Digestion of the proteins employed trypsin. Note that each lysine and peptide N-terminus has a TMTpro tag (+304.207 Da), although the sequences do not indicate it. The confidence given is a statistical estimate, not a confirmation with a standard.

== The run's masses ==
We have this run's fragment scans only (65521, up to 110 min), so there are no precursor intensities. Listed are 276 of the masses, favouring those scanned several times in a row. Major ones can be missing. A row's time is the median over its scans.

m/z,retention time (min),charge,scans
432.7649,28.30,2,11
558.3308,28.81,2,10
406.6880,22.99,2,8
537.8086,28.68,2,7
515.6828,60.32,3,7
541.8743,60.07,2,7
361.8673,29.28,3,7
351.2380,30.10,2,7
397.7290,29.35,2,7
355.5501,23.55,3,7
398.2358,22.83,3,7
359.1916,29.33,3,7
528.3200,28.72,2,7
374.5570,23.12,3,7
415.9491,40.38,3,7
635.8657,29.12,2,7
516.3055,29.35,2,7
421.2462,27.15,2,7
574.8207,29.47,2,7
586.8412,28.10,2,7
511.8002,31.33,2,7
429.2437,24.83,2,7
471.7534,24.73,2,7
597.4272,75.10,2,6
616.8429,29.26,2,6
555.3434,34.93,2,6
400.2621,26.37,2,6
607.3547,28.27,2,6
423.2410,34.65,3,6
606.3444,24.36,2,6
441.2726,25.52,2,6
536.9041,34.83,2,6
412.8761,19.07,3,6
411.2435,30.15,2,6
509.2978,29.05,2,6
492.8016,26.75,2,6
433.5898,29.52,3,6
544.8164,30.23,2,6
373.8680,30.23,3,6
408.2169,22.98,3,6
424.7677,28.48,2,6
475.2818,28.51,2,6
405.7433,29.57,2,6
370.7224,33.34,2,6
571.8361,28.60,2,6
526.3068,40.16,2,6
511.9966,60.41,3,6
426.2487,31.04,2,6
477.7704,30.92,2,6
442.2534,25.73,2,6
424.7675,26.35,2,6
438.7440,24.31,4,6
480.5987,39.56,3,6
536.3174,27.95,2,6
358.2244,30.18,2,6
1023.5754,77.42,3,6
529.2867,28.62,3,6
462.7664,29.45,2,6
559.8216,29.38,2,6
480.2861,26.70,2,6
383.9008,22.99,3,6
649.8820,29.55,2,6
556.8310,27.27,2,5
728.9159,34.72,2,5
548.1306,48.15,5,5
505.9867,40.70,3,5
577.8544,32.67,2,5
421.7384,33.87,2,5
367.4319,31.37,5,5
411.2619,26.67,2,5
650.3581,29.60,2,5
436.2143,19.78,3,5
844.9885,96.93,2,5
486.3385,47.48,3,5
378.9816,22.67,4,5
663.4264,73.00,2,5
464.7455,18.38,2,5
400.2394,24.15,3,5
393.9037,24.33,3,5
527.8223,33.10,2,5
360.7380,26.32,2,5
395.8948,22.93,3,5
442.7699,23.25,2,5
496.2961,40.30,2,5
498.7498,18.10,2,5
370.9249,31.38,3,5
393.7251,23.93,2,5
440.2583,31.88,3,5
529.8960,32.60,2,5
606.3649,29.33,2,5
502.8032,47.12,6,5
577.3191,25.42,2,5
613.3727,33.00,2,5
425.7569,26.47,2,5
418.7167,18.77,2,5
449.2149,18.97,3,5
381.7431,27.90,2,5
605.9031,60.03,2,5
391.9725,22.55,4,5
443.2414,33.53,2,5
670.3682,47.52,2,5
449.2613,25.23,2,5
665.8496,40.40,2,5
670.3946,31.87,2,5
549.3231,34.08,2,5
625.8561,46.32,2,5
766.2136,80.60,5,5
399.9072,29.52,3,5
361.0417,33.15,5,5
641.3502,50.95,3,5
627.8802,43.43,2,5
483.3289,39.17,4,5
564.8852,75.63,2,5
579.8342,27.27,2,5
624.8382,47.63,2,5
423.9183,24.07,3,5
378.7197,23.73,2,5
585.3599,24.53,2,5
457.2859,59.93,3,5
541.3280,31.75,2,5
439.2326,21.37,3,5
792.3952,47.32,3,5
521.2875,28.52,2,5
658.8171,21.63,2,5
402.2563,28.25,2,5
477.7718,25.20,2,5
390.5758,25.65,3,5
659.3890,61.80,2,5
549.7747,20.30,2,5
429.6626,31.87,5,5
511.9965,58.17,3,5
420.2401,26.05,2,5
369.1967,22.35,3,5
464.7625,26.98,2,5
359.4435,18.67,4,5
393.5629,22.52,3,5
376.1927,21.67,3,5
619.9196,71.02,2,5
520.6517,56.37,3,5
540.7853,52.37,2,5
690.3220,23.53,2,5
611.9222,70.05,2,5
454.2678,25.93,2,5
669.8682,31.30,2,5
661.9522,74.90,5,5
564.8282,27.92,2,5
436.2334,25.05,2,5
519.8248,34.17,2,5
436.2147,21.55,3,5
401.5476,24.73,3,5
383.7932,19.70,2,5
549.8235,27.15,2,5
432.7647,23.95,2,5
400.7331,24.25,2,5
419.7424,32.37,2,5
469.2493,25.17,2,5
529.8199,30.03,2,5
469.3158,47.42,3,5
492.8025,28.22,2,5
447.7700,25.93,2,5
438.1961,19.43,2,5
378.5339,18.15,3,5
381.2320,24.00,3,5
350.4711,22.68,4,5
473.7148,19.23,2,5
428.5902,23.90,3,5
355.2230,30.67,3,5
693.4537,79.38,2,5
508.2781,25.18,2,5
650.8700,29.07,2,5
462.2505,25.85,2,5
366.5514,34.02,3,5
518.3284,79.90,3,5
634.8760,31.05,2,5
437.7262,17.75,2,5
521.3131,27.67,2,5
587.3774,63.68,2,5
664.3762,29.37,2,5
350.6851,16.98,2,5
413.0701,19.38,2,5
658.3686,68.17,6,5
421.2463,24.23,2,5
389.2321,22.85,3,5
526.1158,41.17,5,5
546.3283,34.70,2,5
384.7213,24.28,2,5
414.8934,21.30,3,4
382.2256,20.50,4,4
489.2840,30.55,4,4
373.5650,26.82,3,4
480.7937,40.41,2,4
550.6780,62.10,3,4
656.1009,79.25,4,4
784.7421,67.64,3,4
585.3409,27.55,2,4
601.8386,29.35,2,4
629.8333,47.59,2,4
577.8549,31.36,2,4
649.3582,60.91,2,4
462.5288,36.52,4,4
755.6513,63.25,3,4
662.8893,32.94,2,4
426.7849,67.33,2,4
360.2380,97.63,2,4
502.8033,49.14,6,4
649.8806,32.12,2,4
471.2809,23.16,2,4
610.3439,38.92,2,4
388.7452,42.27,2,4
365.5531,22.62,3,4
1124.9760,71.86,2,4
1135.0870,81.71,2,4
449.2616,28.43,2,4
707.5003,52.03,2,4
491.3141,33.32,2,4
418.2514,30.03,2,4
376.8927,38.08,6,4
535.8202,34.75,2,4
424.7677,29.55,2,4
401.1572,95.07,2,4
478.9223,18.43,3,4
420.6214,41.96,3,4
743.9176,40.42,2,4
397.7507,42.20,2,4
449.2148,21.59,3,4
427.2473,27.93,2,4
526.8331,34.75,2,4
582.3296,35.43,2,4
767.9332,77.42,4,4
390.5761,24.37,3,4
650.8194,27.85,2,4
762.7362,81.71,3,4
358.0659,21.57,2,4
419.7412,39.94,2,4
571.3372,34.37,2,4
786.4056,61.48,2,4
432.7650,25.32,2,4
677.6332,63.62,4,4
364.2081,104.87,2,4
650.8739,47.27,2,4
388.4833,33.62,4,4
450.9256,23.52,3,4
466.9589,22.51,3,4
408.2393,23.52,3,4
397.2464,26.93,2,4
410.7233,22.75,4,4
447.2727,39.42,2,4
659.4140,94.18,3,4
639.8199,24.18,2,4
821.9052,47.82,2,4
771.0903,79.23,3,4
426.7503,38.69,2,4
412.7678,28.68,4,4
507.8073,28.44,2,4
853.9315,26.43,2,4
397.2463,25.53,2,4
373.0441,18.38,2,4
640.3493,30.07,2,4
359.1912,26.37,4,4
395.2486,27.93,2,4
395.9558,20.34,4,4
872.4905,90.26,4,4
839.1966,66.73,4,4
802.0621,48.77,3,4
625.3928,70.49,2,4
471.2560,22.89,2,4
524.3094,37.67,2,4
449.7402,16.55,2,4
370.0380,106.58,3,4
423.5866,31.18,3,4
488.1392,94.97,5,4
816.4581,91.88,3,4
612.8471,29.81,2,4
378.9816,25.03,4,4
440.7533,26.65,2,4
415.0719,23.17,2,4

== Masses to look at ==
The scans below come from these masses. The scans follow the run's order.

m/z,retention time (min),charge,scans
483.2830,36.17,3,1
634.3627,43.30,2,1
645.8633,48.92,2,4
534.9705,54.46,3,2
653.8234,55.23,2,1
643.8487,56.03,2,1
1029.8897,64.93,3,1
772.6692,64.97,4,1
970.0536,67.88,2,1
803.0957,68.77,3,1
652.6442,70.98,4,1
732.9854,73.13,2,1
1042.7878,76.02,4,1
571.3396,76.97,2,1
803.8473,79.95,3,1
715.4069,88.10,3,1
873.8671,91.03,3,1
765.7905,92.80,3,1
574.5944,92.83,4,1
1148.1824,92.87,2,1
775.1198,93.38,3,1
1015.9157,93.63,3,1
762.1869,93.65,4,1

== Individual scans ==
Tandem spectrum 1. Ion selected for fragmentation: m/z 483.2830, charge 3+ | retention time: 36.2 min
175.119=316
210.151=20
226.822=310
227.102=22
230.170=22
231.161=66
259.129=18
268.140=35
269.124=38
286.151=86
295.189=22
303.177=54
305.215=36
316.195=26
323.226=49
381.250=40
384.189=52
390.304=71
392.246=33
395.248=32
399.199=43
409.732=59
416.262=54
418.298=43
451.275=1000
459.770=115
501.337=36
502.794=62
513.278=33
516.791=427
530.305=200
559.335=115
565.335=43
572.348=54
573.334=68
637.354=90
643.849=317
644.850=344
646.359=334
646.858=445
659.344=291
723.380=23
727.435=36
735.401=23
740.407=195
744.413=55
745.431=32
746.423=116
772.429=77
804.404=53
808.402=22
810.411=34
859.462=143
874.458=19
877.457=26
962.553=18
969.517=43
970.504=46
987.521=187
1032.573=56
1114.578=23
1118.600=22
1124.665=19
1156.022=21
Top candidate: RQSLENIQR
ID confidence: 99%
Marked peaks: b6^2 (516.791), y1 (175.119), y5 (659.344), y4 (530.305), y8 (987.521), y7 (859.462), b5^2 (459.770), y2-NH3 (286.151), y6 (772.429), b7^2 (573.334), b1^2 (231.161), b6 (1032.573), y2 (303.177), y3 (416.262), b2-NH3 (572.348), y8-H2O (969.517), intact tag (305.215), y4-NH3 (513.278), b4^2 (395.248), b2^2 (295.189)

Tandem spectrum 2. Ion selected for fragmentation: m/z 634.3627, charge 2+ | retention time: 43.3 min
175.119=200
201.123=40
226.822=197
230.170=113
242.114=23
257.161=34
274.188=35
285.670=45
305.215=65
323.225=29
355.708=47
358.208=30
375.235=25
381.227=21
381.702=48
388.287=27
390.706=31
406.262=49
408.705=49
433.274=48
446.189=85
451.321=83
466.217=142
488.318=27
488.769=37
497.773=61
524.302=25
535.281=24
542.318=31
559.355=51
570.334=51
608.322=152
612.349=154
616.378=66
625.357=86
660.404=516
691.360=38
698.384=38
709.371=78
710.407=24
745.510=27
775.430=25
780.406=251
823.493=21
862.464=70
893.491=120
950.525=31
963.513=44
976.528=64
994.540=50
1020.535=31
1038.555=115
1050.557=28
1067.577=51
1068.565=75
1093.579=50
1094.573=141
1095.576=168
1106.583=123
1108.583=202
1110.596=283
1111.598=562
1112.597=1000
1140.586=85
Top candidate: TSDTALTVR
ID confidence: 99%
Marked peaks: y6 (660.404), b5 (780.406), y1 (175.119), b3 (608.322), b6 (893.491), precursor-H2O^2 (625.357), b4 (709.371), y8 (862.464), intact tag (305.215), b7-H2O (976.528), y5 (559.355), b7 (994.540), b1 (406.262), b4-H2O (691.360), y2 (274.188), y2-NH3 (257.161), y3-NH3 (358.208), y4 (488.318), y3 (375.235), y7 (775.430)

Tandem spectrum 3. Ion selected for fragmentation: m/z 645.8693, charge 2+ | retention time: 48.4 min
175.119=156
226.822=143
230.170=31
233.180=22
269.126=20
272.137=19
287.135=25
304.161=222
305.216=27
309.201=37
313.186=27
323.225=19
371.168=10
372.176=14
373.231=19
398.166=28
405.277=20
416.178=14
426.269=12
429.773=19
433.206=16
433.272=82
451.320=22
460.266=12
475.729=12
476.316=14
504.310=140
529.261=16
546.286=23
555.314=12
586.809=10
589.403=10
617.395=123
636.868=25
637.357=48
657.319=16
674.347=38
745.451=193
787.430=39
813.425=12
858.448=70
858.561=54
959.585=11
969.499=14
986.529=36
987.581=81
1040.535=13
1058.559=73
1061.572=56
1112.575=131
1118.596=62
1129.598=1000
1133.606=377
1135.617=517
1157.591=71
Top candidate: QALQLEER
ID confidence: 99%
Marked peaks: y2 (304.161), b4 (745.451), y1 (175.119), b2 (504.310), b3 (617.395), b1 (433.272), b6 (987.581), precursor-NH3^2 (637.357), y6 (787.430), y5 (674.347), intact tag (305.216), internal ALQ (313.186), y2-NH3 (287.135), precursor-H2O^2 (636.868), y4 (546.286), a1 (405.277), y5-NH3 (657.319), y4-NH3 (529.261), y3 (433.206), y3-NH3 (416.178), internal LEE (372.176), a2 (476.316), internal ALQL (426.269), a6 (959.585), a3 (589.403)

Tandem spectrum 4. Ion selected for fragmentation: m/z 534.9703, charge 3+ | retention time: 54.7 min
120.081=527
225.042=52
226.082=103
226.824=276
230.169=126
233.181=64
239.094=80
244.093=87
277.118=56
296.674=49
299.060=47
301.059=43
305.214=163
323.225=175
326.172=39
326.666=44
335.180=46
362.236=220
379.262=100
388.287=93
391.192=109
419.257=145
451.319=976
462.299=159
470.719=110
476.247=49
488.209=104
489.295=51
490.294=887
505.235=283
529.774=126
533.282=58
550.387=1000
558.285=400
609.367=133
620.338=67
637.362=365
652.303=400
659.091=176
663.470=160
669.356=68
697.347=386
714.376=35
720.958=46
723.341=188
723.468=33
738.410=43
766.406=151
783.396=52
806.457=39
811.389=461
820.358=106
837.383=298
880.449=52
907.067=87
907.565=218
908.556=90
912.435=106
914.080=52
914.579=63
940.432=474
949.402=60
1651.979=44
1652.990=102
Top candidate: NDYNEIVK
ID confidence: 99%
Marked peaks: y2 (550.387), y1 (451.319), b5 (940.432), b4 (811.389), b3 (697.347), intact tag (305.214), y3 (663.470), b1 (419.257), a5 (912.435), a3 (669.356), a4 (783.396)

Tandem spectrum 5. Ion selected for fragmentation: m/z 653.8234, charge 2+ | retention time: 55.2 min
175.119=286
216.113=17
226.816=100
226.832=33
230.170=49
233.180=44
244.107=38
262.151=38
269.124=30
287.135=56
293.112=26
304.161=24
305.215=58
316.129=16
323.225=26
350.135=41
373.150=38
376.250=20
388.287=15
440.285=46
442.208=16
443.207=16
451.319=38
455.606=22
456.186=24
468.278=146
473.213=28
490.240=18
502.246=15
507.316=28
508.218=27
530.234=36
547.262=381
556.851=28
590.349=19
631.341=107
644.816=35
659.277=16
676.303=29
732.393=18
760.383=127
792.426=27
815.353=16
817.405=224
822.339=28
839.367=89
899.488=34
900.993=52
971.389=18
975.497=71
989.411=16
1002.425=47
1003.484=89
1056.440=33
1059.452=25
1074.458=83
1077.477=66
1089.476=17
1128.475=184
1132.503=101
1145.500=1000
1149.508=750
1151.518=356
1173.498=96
Top candidate: YYEGWER
ID confidence: 99%
Marked peaks: y4 (547.262), y1 (175.119), b4 (817.405), b1 (468.278), b3 (760.383), b2 (631.341), y6 (839.367), b5 (1003.484), intact tag (305.215), y2-NH3 (287.135), a1 (440.285), internal YEG (350.135), internal EGW (373.150), y4-NH3 (530.234), precursor-H2O^2 (644.816), y5 (676.303), y6-NH3 (822.339), y3-NH3 (473.213), y2 (304.161), y3 (490.240), a3 (732.393), y5-NH3 (659.277)

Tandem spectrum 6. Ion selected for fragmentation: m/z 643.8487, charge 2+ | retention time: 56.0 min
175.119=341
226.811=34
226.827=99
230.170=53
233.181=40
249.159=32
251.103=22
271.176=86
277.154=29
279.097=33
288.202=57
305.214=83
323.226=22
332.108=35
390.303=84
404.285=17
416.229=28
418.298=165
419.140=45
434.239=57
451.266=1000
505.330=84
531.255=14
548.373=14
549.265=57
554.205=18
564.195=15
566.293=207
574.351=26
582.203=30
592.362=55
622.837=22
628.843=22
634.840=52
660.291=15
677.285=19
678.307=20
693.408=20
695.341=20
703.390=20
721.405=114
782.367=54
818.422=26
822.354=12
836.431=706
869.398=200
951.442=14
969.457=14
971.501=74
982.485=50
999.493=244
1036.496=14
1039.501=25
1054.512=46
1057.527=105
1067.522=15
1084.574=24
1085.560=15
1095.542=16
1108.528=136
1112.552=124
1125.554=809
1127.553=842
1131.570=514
Top candidate: LSSEDYLR
ID confidence: 99%
Marked peaks: y3 (451.266), b5 (836.431), y1 (175.119), b6 (999.493), y4 (566.293), y7 (869.398), b1 (418.298), b4 (721.405), y2-NH3 (271.176), a1 (390.303), b2 (505.330), intact tag (305.214), a6 (971.501), y4-NH3 (549.265), y2 (288.202), y3-NH3 (434.239), b3 (592.362), y6 (782.367), precursor-H2O^2 (634.840), internal SSED (419.140), internal SED (332.108), internal DY (279.097), internal YL-CO (249.159), internal YL (277.154), b5-H2O (818.422), b3-H2O (574.351), internal DY-CO (251.103), b4-H2O (703.390), a4 (693.408), y5 (695.341), y5-NH3 (678.307)

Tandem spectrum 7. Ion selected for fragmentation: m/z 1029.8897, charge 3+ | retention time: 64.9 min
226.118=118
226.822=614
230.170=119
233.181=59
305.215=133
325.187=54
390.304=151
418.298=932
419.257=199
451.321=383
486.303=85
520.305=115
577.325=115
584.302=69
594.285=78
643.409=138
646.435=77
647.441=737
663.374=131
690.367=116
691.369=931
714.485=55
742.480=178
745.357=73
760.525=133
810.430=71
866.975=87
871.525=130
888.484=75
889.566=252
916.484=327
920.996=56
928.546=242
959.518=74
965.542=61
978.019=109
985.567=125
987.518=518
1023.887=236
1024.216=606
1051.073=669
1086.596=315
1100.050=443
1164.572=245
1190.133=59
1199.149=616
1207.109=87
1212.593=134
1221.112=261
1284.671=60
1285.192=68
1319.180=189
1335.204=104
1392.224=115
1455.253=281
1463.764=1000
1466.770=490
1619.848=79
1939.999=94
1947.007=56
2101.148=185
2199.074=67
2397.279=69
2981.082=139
Top candidate: NTGNPQAPGTLIGASRDEDELPVK
ID confidence: 99%
Marked peaks: b4 (691.369), y3 (647.441), y17^2 (1051.073), y20^2 (1199.149), precursor-NH3^3 (1024.216), b7 (987.518), b19^2 (1100.050), y1 (451.321), b6 (916.484), y18^2 (1086.596), b21^2 (1221.112), y5 (889.566), b20^2 (1164.572), precursor-H2O^3 (1023.887), b1 (419.257), b23^2 (1319.180), y17 (2101.148), b21-NH3^2 (1212.593), y4 (760.525), intact tag (305.215), a4 (663.374), internal PQ (226.118), b3 (577.325), b2 (520.305), b17^2 (978.019), y23^2 (1335.204), y13^2 (866.975), y12 (1619.848), a6 (888.484), a7 (959.518), y12^2 (810.430), y20 (2397.279), b19 (2199.074), y22^2 (1284.671), y20-H2O^2 (1190.133)

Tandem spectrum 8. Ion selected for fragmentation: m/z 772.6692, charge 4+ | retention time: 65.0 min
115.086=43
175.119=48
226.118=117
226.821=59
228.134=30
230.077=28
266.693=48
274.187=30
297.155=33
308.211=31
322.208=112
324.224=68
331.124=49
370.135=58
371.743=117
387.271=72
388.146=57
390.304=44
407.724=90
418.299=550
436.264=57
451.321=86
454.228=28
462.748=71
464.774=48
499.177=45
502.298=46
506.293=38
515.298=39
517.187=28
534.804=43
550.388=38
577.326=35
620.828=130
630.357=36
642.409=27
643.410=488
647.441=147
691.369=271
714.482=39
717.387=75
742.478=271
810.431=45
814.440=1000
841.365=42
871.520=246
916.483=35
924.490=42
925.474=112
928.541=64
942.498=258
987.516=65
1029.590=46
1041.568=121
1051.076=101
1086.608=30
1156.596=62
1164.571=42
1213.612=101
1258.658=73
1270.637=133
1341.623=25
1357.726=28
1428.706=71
The same neutral mass as scan 7, at another charge and at about the same time. Recurring here: scan 7's b4, b6, b7, b20^2, y1, y3, y12^2 and y17^2.
Top candidate: NTGNPQAPGTLIGASRDEDELPVK
ID confidence: 90%
Marked peaks: b4 (691.369), y3 (647.441), y17^2 (1051.076), y1 (451.321), y3^2 (324.224), b7 (987.516), b2-H2O (502.298), y12^2 (810.431), b20^2 (1164.571), y2 (550.388), b3 (577.326), b6 (916.483)

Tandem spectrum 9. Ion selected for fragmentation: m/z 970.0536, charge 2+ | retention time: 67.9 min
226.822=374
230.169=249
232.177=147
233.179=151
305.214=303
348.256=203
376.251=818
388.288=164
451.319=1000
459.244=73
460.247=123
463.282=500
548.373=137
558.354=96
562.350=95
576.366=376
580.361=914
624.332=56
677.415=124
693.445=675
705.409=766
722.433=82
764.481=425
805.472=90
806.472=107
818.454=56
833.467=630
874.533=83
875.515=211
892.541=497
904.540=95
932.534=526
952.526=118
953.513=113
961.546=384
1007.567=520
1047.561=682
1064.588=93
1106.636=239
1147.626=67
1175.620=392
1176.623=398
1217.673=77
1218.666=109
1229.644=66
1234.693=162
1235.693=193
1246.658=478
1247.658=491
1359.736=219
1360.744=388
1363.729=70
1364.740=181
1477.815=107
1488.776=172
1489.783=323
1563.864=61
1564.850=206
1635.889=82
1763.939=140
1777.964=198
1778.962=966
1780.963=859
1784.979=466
Top candidate: ASLEQVDQAIEK
ID confidence: 99%
Marked peaks: y1 (451.319), y2 (580.361), b1 (376.251), b4 (705.409), b7 (1047.561), y3 (693.445), b5 (833.467), b6 (932.534), y6 (1007.567), b2 (463.282), y5 (892.541), b9 13C (1247.658), b9 (1246.658), y4 (764.481), b8 13C (1176.623), b8 (1175.620), precursor-NH3^2 (961.546), b3 (576.366), intact tag (305.214), y7 (1106.636), b10 (1359.736), y5-NH3 (875.515), a1 (348.256), y8 13C (1235.693), b11 (1488.776), y8 (1234.693), a3 (548.373), a4 (677.415), a9 (1218.666), b3-H2O (558.354), a6 (904.540), y2-H2O (562.350), a5 (805.472), y5-H2O (874.533), y8-NH3 (1217.673), y9 (1363.729), a8 (1147.626), y11 (1563.864)

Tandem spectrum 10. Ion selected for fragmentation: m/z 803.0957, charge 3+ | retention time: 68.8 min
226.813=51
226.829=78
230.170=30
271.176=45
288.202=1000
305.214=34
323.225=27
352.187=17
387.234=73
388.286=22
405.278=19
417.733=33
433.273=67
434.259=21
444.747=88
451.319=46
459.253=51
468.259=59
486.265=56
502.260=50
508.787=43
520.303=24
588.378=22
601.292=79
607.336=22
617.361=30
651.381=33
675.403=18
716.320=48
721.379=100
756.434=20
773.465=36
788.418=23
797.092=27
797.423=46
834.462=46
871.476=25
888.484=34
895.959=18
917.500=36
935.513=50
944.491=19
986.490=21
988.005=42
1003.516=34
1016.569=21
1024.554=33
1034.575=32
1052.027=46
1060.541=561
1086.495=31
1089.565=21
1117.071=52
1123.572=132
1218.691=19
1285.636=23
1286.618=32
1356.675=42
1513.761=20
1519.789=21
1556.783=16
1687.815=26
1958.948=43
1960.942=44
Top candidate: QSSNITVALADDDRTLDLR
ID confidence: 99%
Marked peaks: y2 (288.202), b17^2 (1060.541), b4 (721.379), y7^2 (444.747), y6^2 (387.234), b1 (433.273), internal DRTL (486.265), y8^2 (502.260), b6 (935.513), precursor-NH3^3 (797.423), b5 (834.462), b17-NH3^2 (1052.027), y2-NH3 (271.176), y18^2 (988.005), y12-NH3 (1356.675), b6-H2O (917.500), y6 (773.465), y8 (1003.516), y7 (888.484), intact tag (305.214), b7 (1034.575), y5 (617.361), precursor-H2O^3 (797.092), b2 (520.303), y11-NH3 (1285.636), b3 (607.336), b12 (1519.789), b7-H2O (1016.569), y8-NH3 (986.490), y6-NH3 (756.434), a1 (405.278), b9 (1218.691), y17^2 (944.491), b14^2 (895.959), y14-NH3 (1556.783)

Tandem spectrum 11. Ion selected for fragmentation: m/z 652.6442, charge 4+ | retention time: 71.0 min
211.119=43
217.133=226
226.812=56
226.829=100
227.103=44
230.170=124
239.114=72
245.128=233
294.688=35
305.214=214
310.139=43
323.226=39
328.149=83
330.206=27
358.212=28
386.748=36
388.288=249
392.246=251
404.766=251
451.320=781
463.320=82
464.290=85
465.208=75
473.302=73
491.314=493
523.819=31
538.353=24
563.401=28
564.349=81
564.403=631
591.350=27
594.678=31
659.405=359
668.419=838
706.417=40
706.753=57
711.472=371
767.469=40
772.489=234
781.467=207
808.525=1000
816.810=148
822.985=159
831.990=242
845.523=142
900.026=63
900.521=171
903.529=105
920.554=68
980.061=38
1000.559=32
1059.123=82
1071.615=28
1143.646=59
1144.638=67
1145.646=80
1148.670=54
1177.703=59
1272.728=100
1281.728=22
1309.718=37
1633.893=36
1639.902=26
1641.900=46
Top candidate: SVPALMKPETHPFIK
ID confidence: 99%
Marked peaks: y4 (808.525), b7^2 (668.419), y1 (451.320), y2 (564.403), b2 (491.314), y3 (711.472), b4 (659.405), y4^2 (404.766), b1 (392.246), b10^2 (831.990), b5 (772.489), internal PF (245.128), internal PF-CO (217.133), intact tag (305.214), b9^2 (781.467), b11^2 (900.521), b10-H2O^2 (822.985), internal PALMK (845.523), b6 (903.529), y8 (1272.728), internal PET (328.149), y13^2 (1059.123), a2 (463.320), internal MK (564.349), internal PETH (465.208), internal TH (239.114), y13^3 13C (706.753), internal PE (227.103), internal TH-CO (211.119), internal PET-H2O (310.139), y13^3 (706.417), y6^2 (523.819), internal PFI (358.212)

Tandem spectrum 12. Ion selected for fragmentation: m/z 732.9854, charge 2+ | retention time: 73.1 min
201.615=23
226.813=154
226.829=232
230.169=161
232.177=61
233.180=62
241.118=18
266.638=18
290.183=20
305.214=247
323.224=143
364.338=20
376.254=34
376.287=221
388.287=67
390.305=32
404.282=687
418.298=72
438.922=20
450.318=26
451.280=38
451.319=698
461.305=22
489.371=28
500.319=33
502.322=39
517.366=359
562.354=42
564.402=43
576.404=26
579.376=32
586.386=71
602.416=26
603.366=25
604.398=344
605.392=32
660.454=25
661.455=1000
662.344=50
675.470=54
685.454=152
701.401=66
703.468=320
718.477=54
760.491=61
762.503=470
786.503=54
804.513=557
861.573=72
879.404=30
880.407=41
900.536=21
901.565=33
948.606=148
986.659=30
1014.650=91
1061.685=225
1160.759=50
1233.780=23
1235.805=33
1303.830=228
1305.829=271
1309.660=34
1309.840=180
Top candidate: VLSVTPIK
ID confidence: 99%
Marked peaks: y3 (661.455), y1 (451.319), b1 (404.282), b5 (804.513), y4 (762.503), b2 (517.366), b3 (604.398), b4 (703.468), intact tag (305.214), y7 (1061.685), a1 (376.287), b4-H2O (685.454), y6 (948.606), b7 (1014.650), y5 (861.573), b3-H2O (586.386), a4 (675.470), b5-H2O (786.503), y2 (564.402), b6 (901.565), a7 (986.659), a2 (489.371), a3 (576.404)

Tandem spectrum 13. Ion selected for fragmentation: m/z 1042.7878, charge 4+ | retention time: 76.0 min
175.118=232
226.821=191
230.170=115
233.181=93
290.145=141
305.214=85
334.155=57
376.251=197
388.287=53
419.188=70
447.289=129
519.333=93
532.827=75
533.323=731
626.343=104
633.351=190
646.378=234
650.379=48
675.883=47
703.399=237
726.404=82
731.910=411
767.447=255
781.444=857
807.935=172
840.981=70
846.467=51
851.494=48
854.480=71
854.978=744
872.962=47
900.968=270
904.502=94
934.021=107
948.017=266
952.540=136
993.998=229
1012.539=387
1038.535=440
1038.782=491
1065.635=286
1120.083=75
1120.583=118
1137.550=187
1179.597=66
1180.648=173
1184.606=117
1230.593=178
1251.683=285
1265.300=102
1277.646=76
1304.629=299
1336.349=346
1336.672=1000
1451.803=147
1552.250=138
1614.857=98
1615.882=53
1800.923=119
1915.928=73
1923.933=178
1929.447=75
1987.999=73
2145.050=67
Top candidate: AAGEKPENGVFWESAGEGEYTVADITKEDR
ID confidence: 99%
Marked peaks: b10^2 (781.444), b11^2 (854.978), precursor-NH3^4 13C (1038.782), precursor-NH3^4 (1038.535), b9^2 (731.910), b13^2 (1012.539), y8 (1251.683), y13^2 (900.968), b12^2 (948.017), b8^2 (703.399), b7^2 (646.378), y1 (175.118), y15^2 (993.998), b1 (376.251), b4 (633.351), y18^2 (1137.550), y19^2 (1230.593), y7 (1180.648), y11^2 (807.935), y10 (1451.803), y2 (290.145), b24^2 (1552.250), y5 (952.540), b2 (447.289), y13 (1800.923), b16^2 13C (1120.583), b17^2 (1184.606), y8^2 (626.343), y11 (1614.857), intact tag (305.214), y10^2 (726.404), b19^2 (1277.646), b16^2 (1120.083), y3 (419.188), y17 (2145.050), internal FW (334.155), b11-NH3^2 (846.467), y4 (851.494), y9^2 (675.883)

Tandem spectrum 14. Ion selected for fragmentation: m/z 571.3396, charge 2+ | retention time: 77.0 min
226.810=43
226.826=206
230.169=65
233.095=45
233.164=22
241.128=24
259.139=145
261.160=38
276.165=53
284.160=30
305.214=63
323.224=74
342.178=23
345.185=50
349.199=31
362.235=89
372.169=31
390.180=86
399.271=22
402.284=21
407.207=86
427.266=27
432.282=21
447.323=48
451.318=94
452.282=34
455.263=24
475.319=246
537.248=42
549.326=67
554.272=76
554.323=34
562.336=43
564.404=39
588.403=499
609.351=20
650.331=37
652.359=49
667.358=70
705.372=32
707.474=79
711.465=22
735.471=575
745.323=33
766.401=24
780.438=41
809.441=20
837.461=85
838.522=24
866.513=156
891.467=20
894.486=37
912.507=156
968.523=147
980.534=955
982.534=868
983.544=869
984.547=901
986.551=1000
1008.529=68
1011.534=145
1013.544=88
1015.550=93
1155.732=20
Top candidate: GLLFMTR
ID confidence: 99%
Marked peaks: b4 (735.471), b3 (588.403), b2 (475.319), b5 (866.513), y2-NH3 (259.139), b1 (362.235), y3-NH3 (390.180), y3 (407.207), a4 (707.474), y4 (554.272), y5 (667.358), intact tag (305.214), y2 (276.165), a2 (447.323), precursor-H2O^2 (562.336), y4-NH3 (537.248), y6 (780.438), y5-NH3 (650.331), a5 (838.522)

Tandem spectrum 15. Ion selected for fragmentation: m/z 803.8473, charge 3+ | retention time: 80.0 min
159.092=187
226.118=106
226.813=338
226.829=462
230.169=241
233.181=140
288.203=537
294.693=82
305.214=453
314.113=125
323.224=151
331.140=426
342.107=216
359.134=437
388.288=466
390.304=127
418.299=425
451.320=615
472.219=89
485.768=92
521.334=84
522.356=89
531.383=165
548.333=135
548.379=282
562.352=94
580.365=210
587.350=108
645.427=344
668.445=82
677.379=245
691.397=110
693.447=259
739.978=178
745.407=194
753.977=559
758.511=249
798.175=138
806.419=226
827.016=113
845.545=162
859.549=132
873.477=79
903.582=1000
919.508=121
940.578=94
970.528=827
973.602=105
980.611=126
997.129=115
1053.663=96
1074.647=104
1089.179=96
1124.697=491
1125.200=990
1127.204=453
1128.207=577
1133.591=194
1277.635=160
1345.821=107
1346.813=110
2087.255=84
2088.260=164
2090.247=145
Top candidate: LLNISQTKPILEK
ID confidence: 99%
Marked peaks: y5 (903.582), y1 (451.320), b8^2 (753.977), intact tag (305.214), b1 (418.299), b3 (645.427), y3 (693.447), b4 (758.511), y2 (580.365), b2 (531.383), b5 (845.545), precursor-NH3^3 (798.175), a1 (390.304), b6 (973.602), b7 (1074.647), y2-H2O (562.352), y6^2 (668.445)

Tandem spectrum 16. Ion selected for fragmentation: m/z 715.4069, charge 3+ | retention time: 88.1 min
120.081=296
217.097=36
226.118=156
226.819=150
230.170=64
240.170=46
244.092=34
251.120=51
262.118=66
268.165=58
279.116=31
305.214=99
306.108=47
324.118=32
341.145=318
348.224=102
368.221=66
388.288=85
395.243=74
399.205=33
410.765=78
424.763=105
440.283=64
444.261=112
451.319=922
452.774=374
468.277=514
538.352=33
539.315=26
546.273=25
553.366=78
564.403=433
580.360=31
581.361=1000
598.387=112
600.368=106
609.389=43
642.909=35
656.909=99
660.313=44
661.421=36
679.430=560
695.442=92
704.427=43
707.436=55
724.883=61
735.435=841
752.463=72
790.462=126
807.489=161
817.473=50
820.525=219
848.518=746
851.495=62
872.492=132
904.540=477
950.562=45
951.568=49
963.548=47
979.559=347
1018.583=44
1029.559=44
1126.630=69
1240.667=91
Top candidate: YLPGIMFNPQDIK
ID confidence: 99%
Marked peaks: b2 (581.361), y1 (451.319), b4 (735.435), b5 (848.518), y3 (679.430), b1 (468.277), y5 (904.540), y2 (564.403), y5^2 (452.774), b6 (979.559), internal PQD (341.145), imm. F (120.081), a5 (820.525), y4 (807.489), internal PQ (226.118), y4-NH3 (790.462), y5-NH3^2 (444.261), intact tag (305.214), b8 (1240.667), a2 (553.366), y4-H2O^2 (395.243), b7 (1126.630), internal FN (262.118), a1 (440.283), internal LPG (268.165), a4 (707.436), internal MF-CO (251.120), a6 (951.568), y6 (1018.583), internal PGIMFN (660.313), y3-H2O (661.421), internal QD (244.092), internal PGIM (399.205), internal MF (279.116), internal PGIMF (546.273)

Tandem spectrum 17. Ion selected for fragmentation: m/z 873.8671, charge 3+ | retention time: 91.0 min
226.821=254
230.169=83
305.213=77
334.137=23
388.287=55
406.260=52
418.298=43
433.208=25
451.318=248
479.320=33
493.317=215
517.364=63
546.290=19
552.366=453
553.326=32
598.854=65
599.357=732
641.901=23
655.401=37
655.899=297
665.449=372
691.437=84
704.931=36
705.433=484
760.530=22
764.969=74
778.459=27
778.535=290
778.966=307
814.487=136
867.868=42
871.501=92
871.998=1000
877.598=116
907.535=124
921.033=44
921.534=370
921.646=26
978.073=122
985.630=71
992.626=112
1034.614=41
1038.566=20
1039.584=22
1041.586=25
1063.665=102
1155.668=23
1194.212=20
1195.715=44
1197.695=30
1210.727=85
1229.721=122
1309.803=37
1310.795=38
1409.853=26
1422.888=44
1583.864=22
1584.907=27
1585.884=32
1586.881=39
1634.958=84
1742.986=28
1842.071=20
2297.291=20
Top candidate: TFKPDIVFADVLLTK
ID confidence: 99%
Marked peaks: b10^2 (871.998), b5^2 (599.357), b7^2 (705.433), y2 (552.366), y3 (665.449), b11^2 (921.534), b8^2 (778.966), b6^2 (655.899), y4 (778.535), y1 (451.318), b3^2 (493.317), b9^2 (814.487), b12^2 (978.073), y5 (877.598), y6 (992.626), y7 (1063.665), y8 (1210.727), y12 (1634.958), intact tag (305.213), b3 (985.630), b1 (406.260), y10 (1422.888), precursor-H2O^3 (867.868), b13^2 (1034.614), b6 (1310.795), y9^2 (655.401), y9 (1309.803), b2 (553.326), b5 (1197.695), b10 (1742.986), b7 (1409.853), internal VFAD (433.208), internal FAD (334.137), y4-H2O (760.530), b11 (1842.071)

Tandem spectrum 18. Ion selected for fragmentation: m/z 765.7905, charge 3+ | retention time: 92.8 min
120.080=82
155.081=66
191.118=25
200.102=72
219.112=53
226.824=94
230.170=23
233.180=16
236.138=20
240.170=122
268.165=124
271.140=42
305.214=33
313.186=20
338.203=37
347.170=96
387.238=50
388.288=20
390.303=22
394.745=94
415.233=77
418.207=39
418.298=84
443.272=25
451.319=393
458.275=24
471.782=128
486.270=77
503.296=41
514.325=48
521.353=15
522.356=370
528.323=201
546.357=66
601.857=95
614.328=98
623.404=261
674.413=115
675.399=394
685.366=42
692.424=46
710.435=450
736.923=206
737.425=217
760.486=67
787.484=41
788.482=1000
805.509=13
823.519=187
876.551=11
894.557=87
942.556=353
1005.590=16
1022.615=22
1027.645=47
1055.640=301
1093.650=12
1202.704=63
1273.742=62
Top candidate: IQELPGIFAQALSTAK
ID confidence: 99%
Marked peaks: b4 (788.482), y4 (710.435), b3 (675.399), y1 (451.319), y2 (522.356), b6 (942.556), b7 (1055.640), y3 (623.404), y5 (823.519), internal LPG (268.165), internal PGIFAQ (614.328), internal FAQ (347.170), y6 (894.557), b1 (418.298), imm. F (120.080), internal PGIFA (486.270), internal PGIF (415.233), internal AQ (200.102), a4 (760.486), internal PG (155.081), b2 (546.357), b8 (1202.704), b9 (1273.742), internal FA (219.112), a7 (1027.645), y4-H2O (692.424), internal AQA (271.140), y7-NH3^2 (503.296), internal FAQA (418.207), intact tag (305.214), internal FA-CO (191.118), a1 (390.303), y7 (1022.615), internal QAL (313.186), y7-NH3 (1005.590), y5-H2O (805.509), y8 (1093.650), y6-H2O (876.551)

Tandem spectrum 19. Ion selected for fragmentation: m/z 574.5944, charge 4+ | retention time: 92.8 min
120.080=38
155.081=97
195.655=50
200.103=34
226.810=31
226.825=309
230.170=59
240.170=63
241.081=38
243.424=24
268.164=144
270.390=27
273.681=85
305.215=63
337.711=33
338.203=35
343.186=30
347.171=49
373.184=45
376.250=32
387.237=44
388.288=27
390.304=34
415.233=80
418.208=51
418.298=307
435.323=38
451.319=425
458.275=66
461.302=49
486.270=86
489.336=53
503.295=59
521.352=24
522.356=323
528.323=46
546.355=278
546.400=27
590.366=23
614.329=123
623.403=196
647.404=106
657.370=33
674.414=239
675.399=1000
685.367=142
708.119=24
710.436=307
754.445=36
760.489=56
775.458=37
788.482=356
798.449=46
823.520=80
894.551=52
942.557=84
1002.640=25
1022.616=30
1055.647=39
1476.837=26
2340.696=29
Same neutral mass as scan 18, in a different charge state and at about the same time. Shared peaks include scan 18's b7, y1, y2, y3, y4, y5, y6 and y7.
Top candidate: IQELPGIFAQALSTAK
ID confidence: 99%
Marked peaks: b3 (675.399), y1 (451.319), b4 (788.482), y2 (522.356), b1 (418.298), y4 (710.436), b2 (546.355), y3 (623.403), internal LPG (268.164), internal PGIFAQ (614.329), a3 (647.404), internal PG (155.081), internal PGIFA (486.270), b6 (942.557), y5 (823.520), internal PGIF (415.233), intact tag (305.215), y7-NH3^2 (503.295), a4 (760.489), y6 (894.551), internal FAQA (418.208), internal FAQ (347.171), b7 (1055.647), imm. F (120.080), y12^2 (754.445), a1 (390.304), internal AQ (200.103), y7 (1022.616)

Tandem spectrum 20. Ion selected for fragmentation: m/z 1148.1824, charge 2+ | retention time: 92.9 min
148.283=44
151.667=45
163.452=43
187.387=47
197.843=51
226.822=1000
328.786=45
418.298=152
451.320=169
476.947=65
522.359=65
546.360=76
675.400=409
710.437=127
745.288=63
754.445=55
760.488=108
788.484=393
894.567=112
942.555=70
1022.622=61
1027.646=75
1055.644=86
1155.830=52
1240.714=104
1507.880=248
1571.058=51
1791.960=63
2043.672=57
The same neutral mass as scan 18, at another charge and at about the same time. Recurring here: that scan's b4, b6, b7, y1, y2, y4, y6 and y7.
Top candidate: IQELPGIFAQALSTAK
ID confidence: 99%
Marked peaks: b3 (675.400), b4 (788.484), y12 (1507.880), y1 (451.320), b1 (418.298), y4 (710.437), y6 (894.567), a4 (760.488), y9 (1240.714), b7 (1055.644), b2 (546.360), a7 (1027.646), b6 (942.555), y2 (522.359), y7 (1022.622), y12^2 (754.445)

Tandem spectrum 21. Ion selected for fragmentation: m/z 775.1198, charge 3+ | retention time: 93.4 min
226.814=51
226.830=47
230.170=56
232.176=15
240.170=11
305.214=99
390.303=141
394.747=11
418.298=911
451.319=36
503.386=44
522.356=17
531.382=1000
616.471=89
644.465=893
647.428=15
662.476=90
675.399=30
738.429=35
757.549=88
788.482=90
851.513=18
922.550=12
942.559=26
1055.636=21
Compared with scan 20, the neutral mass is about 27.99 Da heavier. Shared peaks include scan 20's b1, b3, b4, b6, b7, y1 and y2. Shifted by that mass: scan 20's y4 to 738.429, y6 to 922.550.
Top candidate: IQELPGIFAQALS[+27.9949]TAK
ID confidence: 55%
Competing matches: IQELPGIFAQALST[+27.9949]AK, 35%
Marked peaks (first sequence): b1 (418.298), a1 (390.303), intact tag (305.214), b4 (788.482), y1 (451.319), y4 (738.429), b3 (675.399), b6 (942.559), b7 (1055.636), y5 (851.513), y2 (522.356), y6 (922.550)

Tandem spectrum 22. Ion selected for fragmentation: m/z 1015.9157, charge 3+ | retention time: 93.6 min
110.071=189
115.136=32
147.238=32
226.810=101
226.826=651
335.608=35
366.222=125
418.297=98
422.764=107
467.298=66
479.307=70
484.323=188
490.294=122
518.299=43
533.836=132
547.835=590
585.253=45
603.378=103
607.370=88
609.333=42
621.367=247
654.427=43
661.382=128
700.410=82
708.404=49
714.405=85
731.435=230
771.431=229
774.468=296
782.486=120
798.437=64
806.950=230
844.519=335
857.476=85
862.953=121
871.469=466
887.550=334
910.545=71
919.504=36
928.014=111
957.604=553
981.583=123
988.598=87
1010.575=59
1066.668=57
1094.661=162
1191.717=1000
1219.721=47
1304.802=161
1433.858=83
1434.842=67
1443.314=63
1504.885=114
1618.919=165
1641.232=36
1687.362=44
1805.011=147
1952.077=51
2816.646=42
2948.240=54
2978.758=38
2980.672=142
Top candidate: NALQLLHFWNAEIPLAQGAAVPLVR
ID confidence: 99%
Marked peaks: y12 (1191.717), b7^2 (547.835), b6 (957.604), b12^2 (871.469), b5 (844.519), b8^2 (621.367), b11^2 (806.950), b4 (731.435), b10^2 (771.431), imm. H (110.071), y4 (484.323), y16 (1618.919), b7 (1094.661), y13 (1304.802), y17 (1805.011), y10 (981.583), b2 (490.294), b12-NH3^2 (862.953), y8 (782.486), y15 (1504.885), b13^2 (928.014), b3 (603.378), b9^2 (714.405), y14 (1433.858), y9 (910.545), y4-NH3 (467.298), b11-NH3^2 (798.437), a7 (1066.668), b14 (1952.077), internal HFWN (585.253), y6 (654.427), b13-NH3^2 (919.504)

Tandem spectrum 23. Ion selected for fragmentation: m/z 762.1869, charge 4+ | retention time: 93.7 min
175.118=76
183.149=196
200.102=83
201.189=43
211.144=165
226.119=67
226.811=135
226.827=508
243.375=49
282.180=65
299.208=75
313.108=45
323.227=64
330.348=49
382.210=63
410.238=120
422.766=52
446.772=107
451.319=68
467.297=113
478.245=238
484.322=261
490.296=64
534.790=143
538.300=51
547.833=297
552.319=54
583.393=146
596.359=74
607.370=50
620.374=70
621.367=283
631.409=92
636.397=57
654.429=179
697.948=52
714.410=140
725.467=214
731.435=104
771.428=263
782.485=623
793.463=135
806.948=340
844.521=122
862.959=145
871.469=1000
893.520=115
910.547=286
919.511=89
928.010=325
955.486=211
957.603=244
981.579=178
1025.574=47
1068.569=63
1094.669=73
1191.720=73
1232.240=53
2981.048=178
Same neutral mass as scan 22, in a different charge state and at about the same time. Shared peaks include scan 22's b12^2, b13^2, y4, y6, y8, y9, y10 and y12.
Top candidate: NALQLLHFWNAEIPLAQGAAVPLVR
ID confidence: 99%
Marked peaks: b12^2 (871.469), y8 (782.485), b11^2 (806.948), b13^2 (928.010), b7^2 (547.833), y9 (910.547), b8^2 (621.367), b10^2 (771.428), y4 (484.322), b6 (957.603), y7 (725.467), internal IP-CO (183.149), y6 (654.429), y10 (981.579), internal IP (211.144), y5 (583.393), b12-NH3^2 (862.959), b9^2 (714.410), b5 (844.521), internal PLAQ (410.238), y9-NH3 (893.520), y4-NH3 (467.297), b4 (731.435), internal AQ (200.102), y1 (175.118), y12^2 (596.359), y12 (1191.720), b7 (1094.669), internal PLA (282.180), b2 (490.296), internal PLAQGA (538.300)

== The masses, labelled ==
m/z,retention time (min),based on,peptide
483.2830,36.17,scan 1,RQSLENIQR
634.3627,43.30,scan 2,TSDTALTVR
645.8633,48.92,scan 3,QALQLEER
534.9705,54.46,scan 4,NDYNEIVK
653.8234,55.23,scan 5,YYEGWER
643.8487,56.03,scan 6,LSSEDYLR
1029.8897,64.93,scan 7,NTGNPQAPGTLIGASRDEDELPVK
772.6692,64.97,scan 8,NTGNPQAPGTLIGASRDEDELPVK
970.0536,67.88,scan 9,ASLEQVDQAIEK
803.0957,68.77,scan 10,QSSNITVALADDDRTLDLR
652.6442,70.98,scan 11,SVPALMKPETHPFIK
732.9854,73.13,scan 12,VLSVTPIK
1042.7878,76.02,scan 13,AAGEKPENGVFWESAGEGEYTVADITKEDR
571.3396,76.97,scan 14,GLLFMTR
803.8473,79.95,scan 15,LLNISQTKPILEK
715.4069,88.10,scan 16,YLPGIMFNPQDIK
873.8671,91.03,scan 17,TFKPDIVFADVLLTK
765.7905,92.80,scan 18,IQELPGIFAQALSTAK
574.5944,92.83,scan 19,IQELPGIFAQALSTAK
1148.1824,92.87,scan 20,IQELPGIFAQALSTAK
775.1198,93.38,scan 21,IQELPGIFAQALS[+27.9949]TAK (site uncertain)
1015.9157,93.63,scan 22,NALQLLHFWNAEIPLAQGAAVPLVR
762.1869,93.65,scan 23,NALQLLHFWNAEIPLAQGAAVPLVR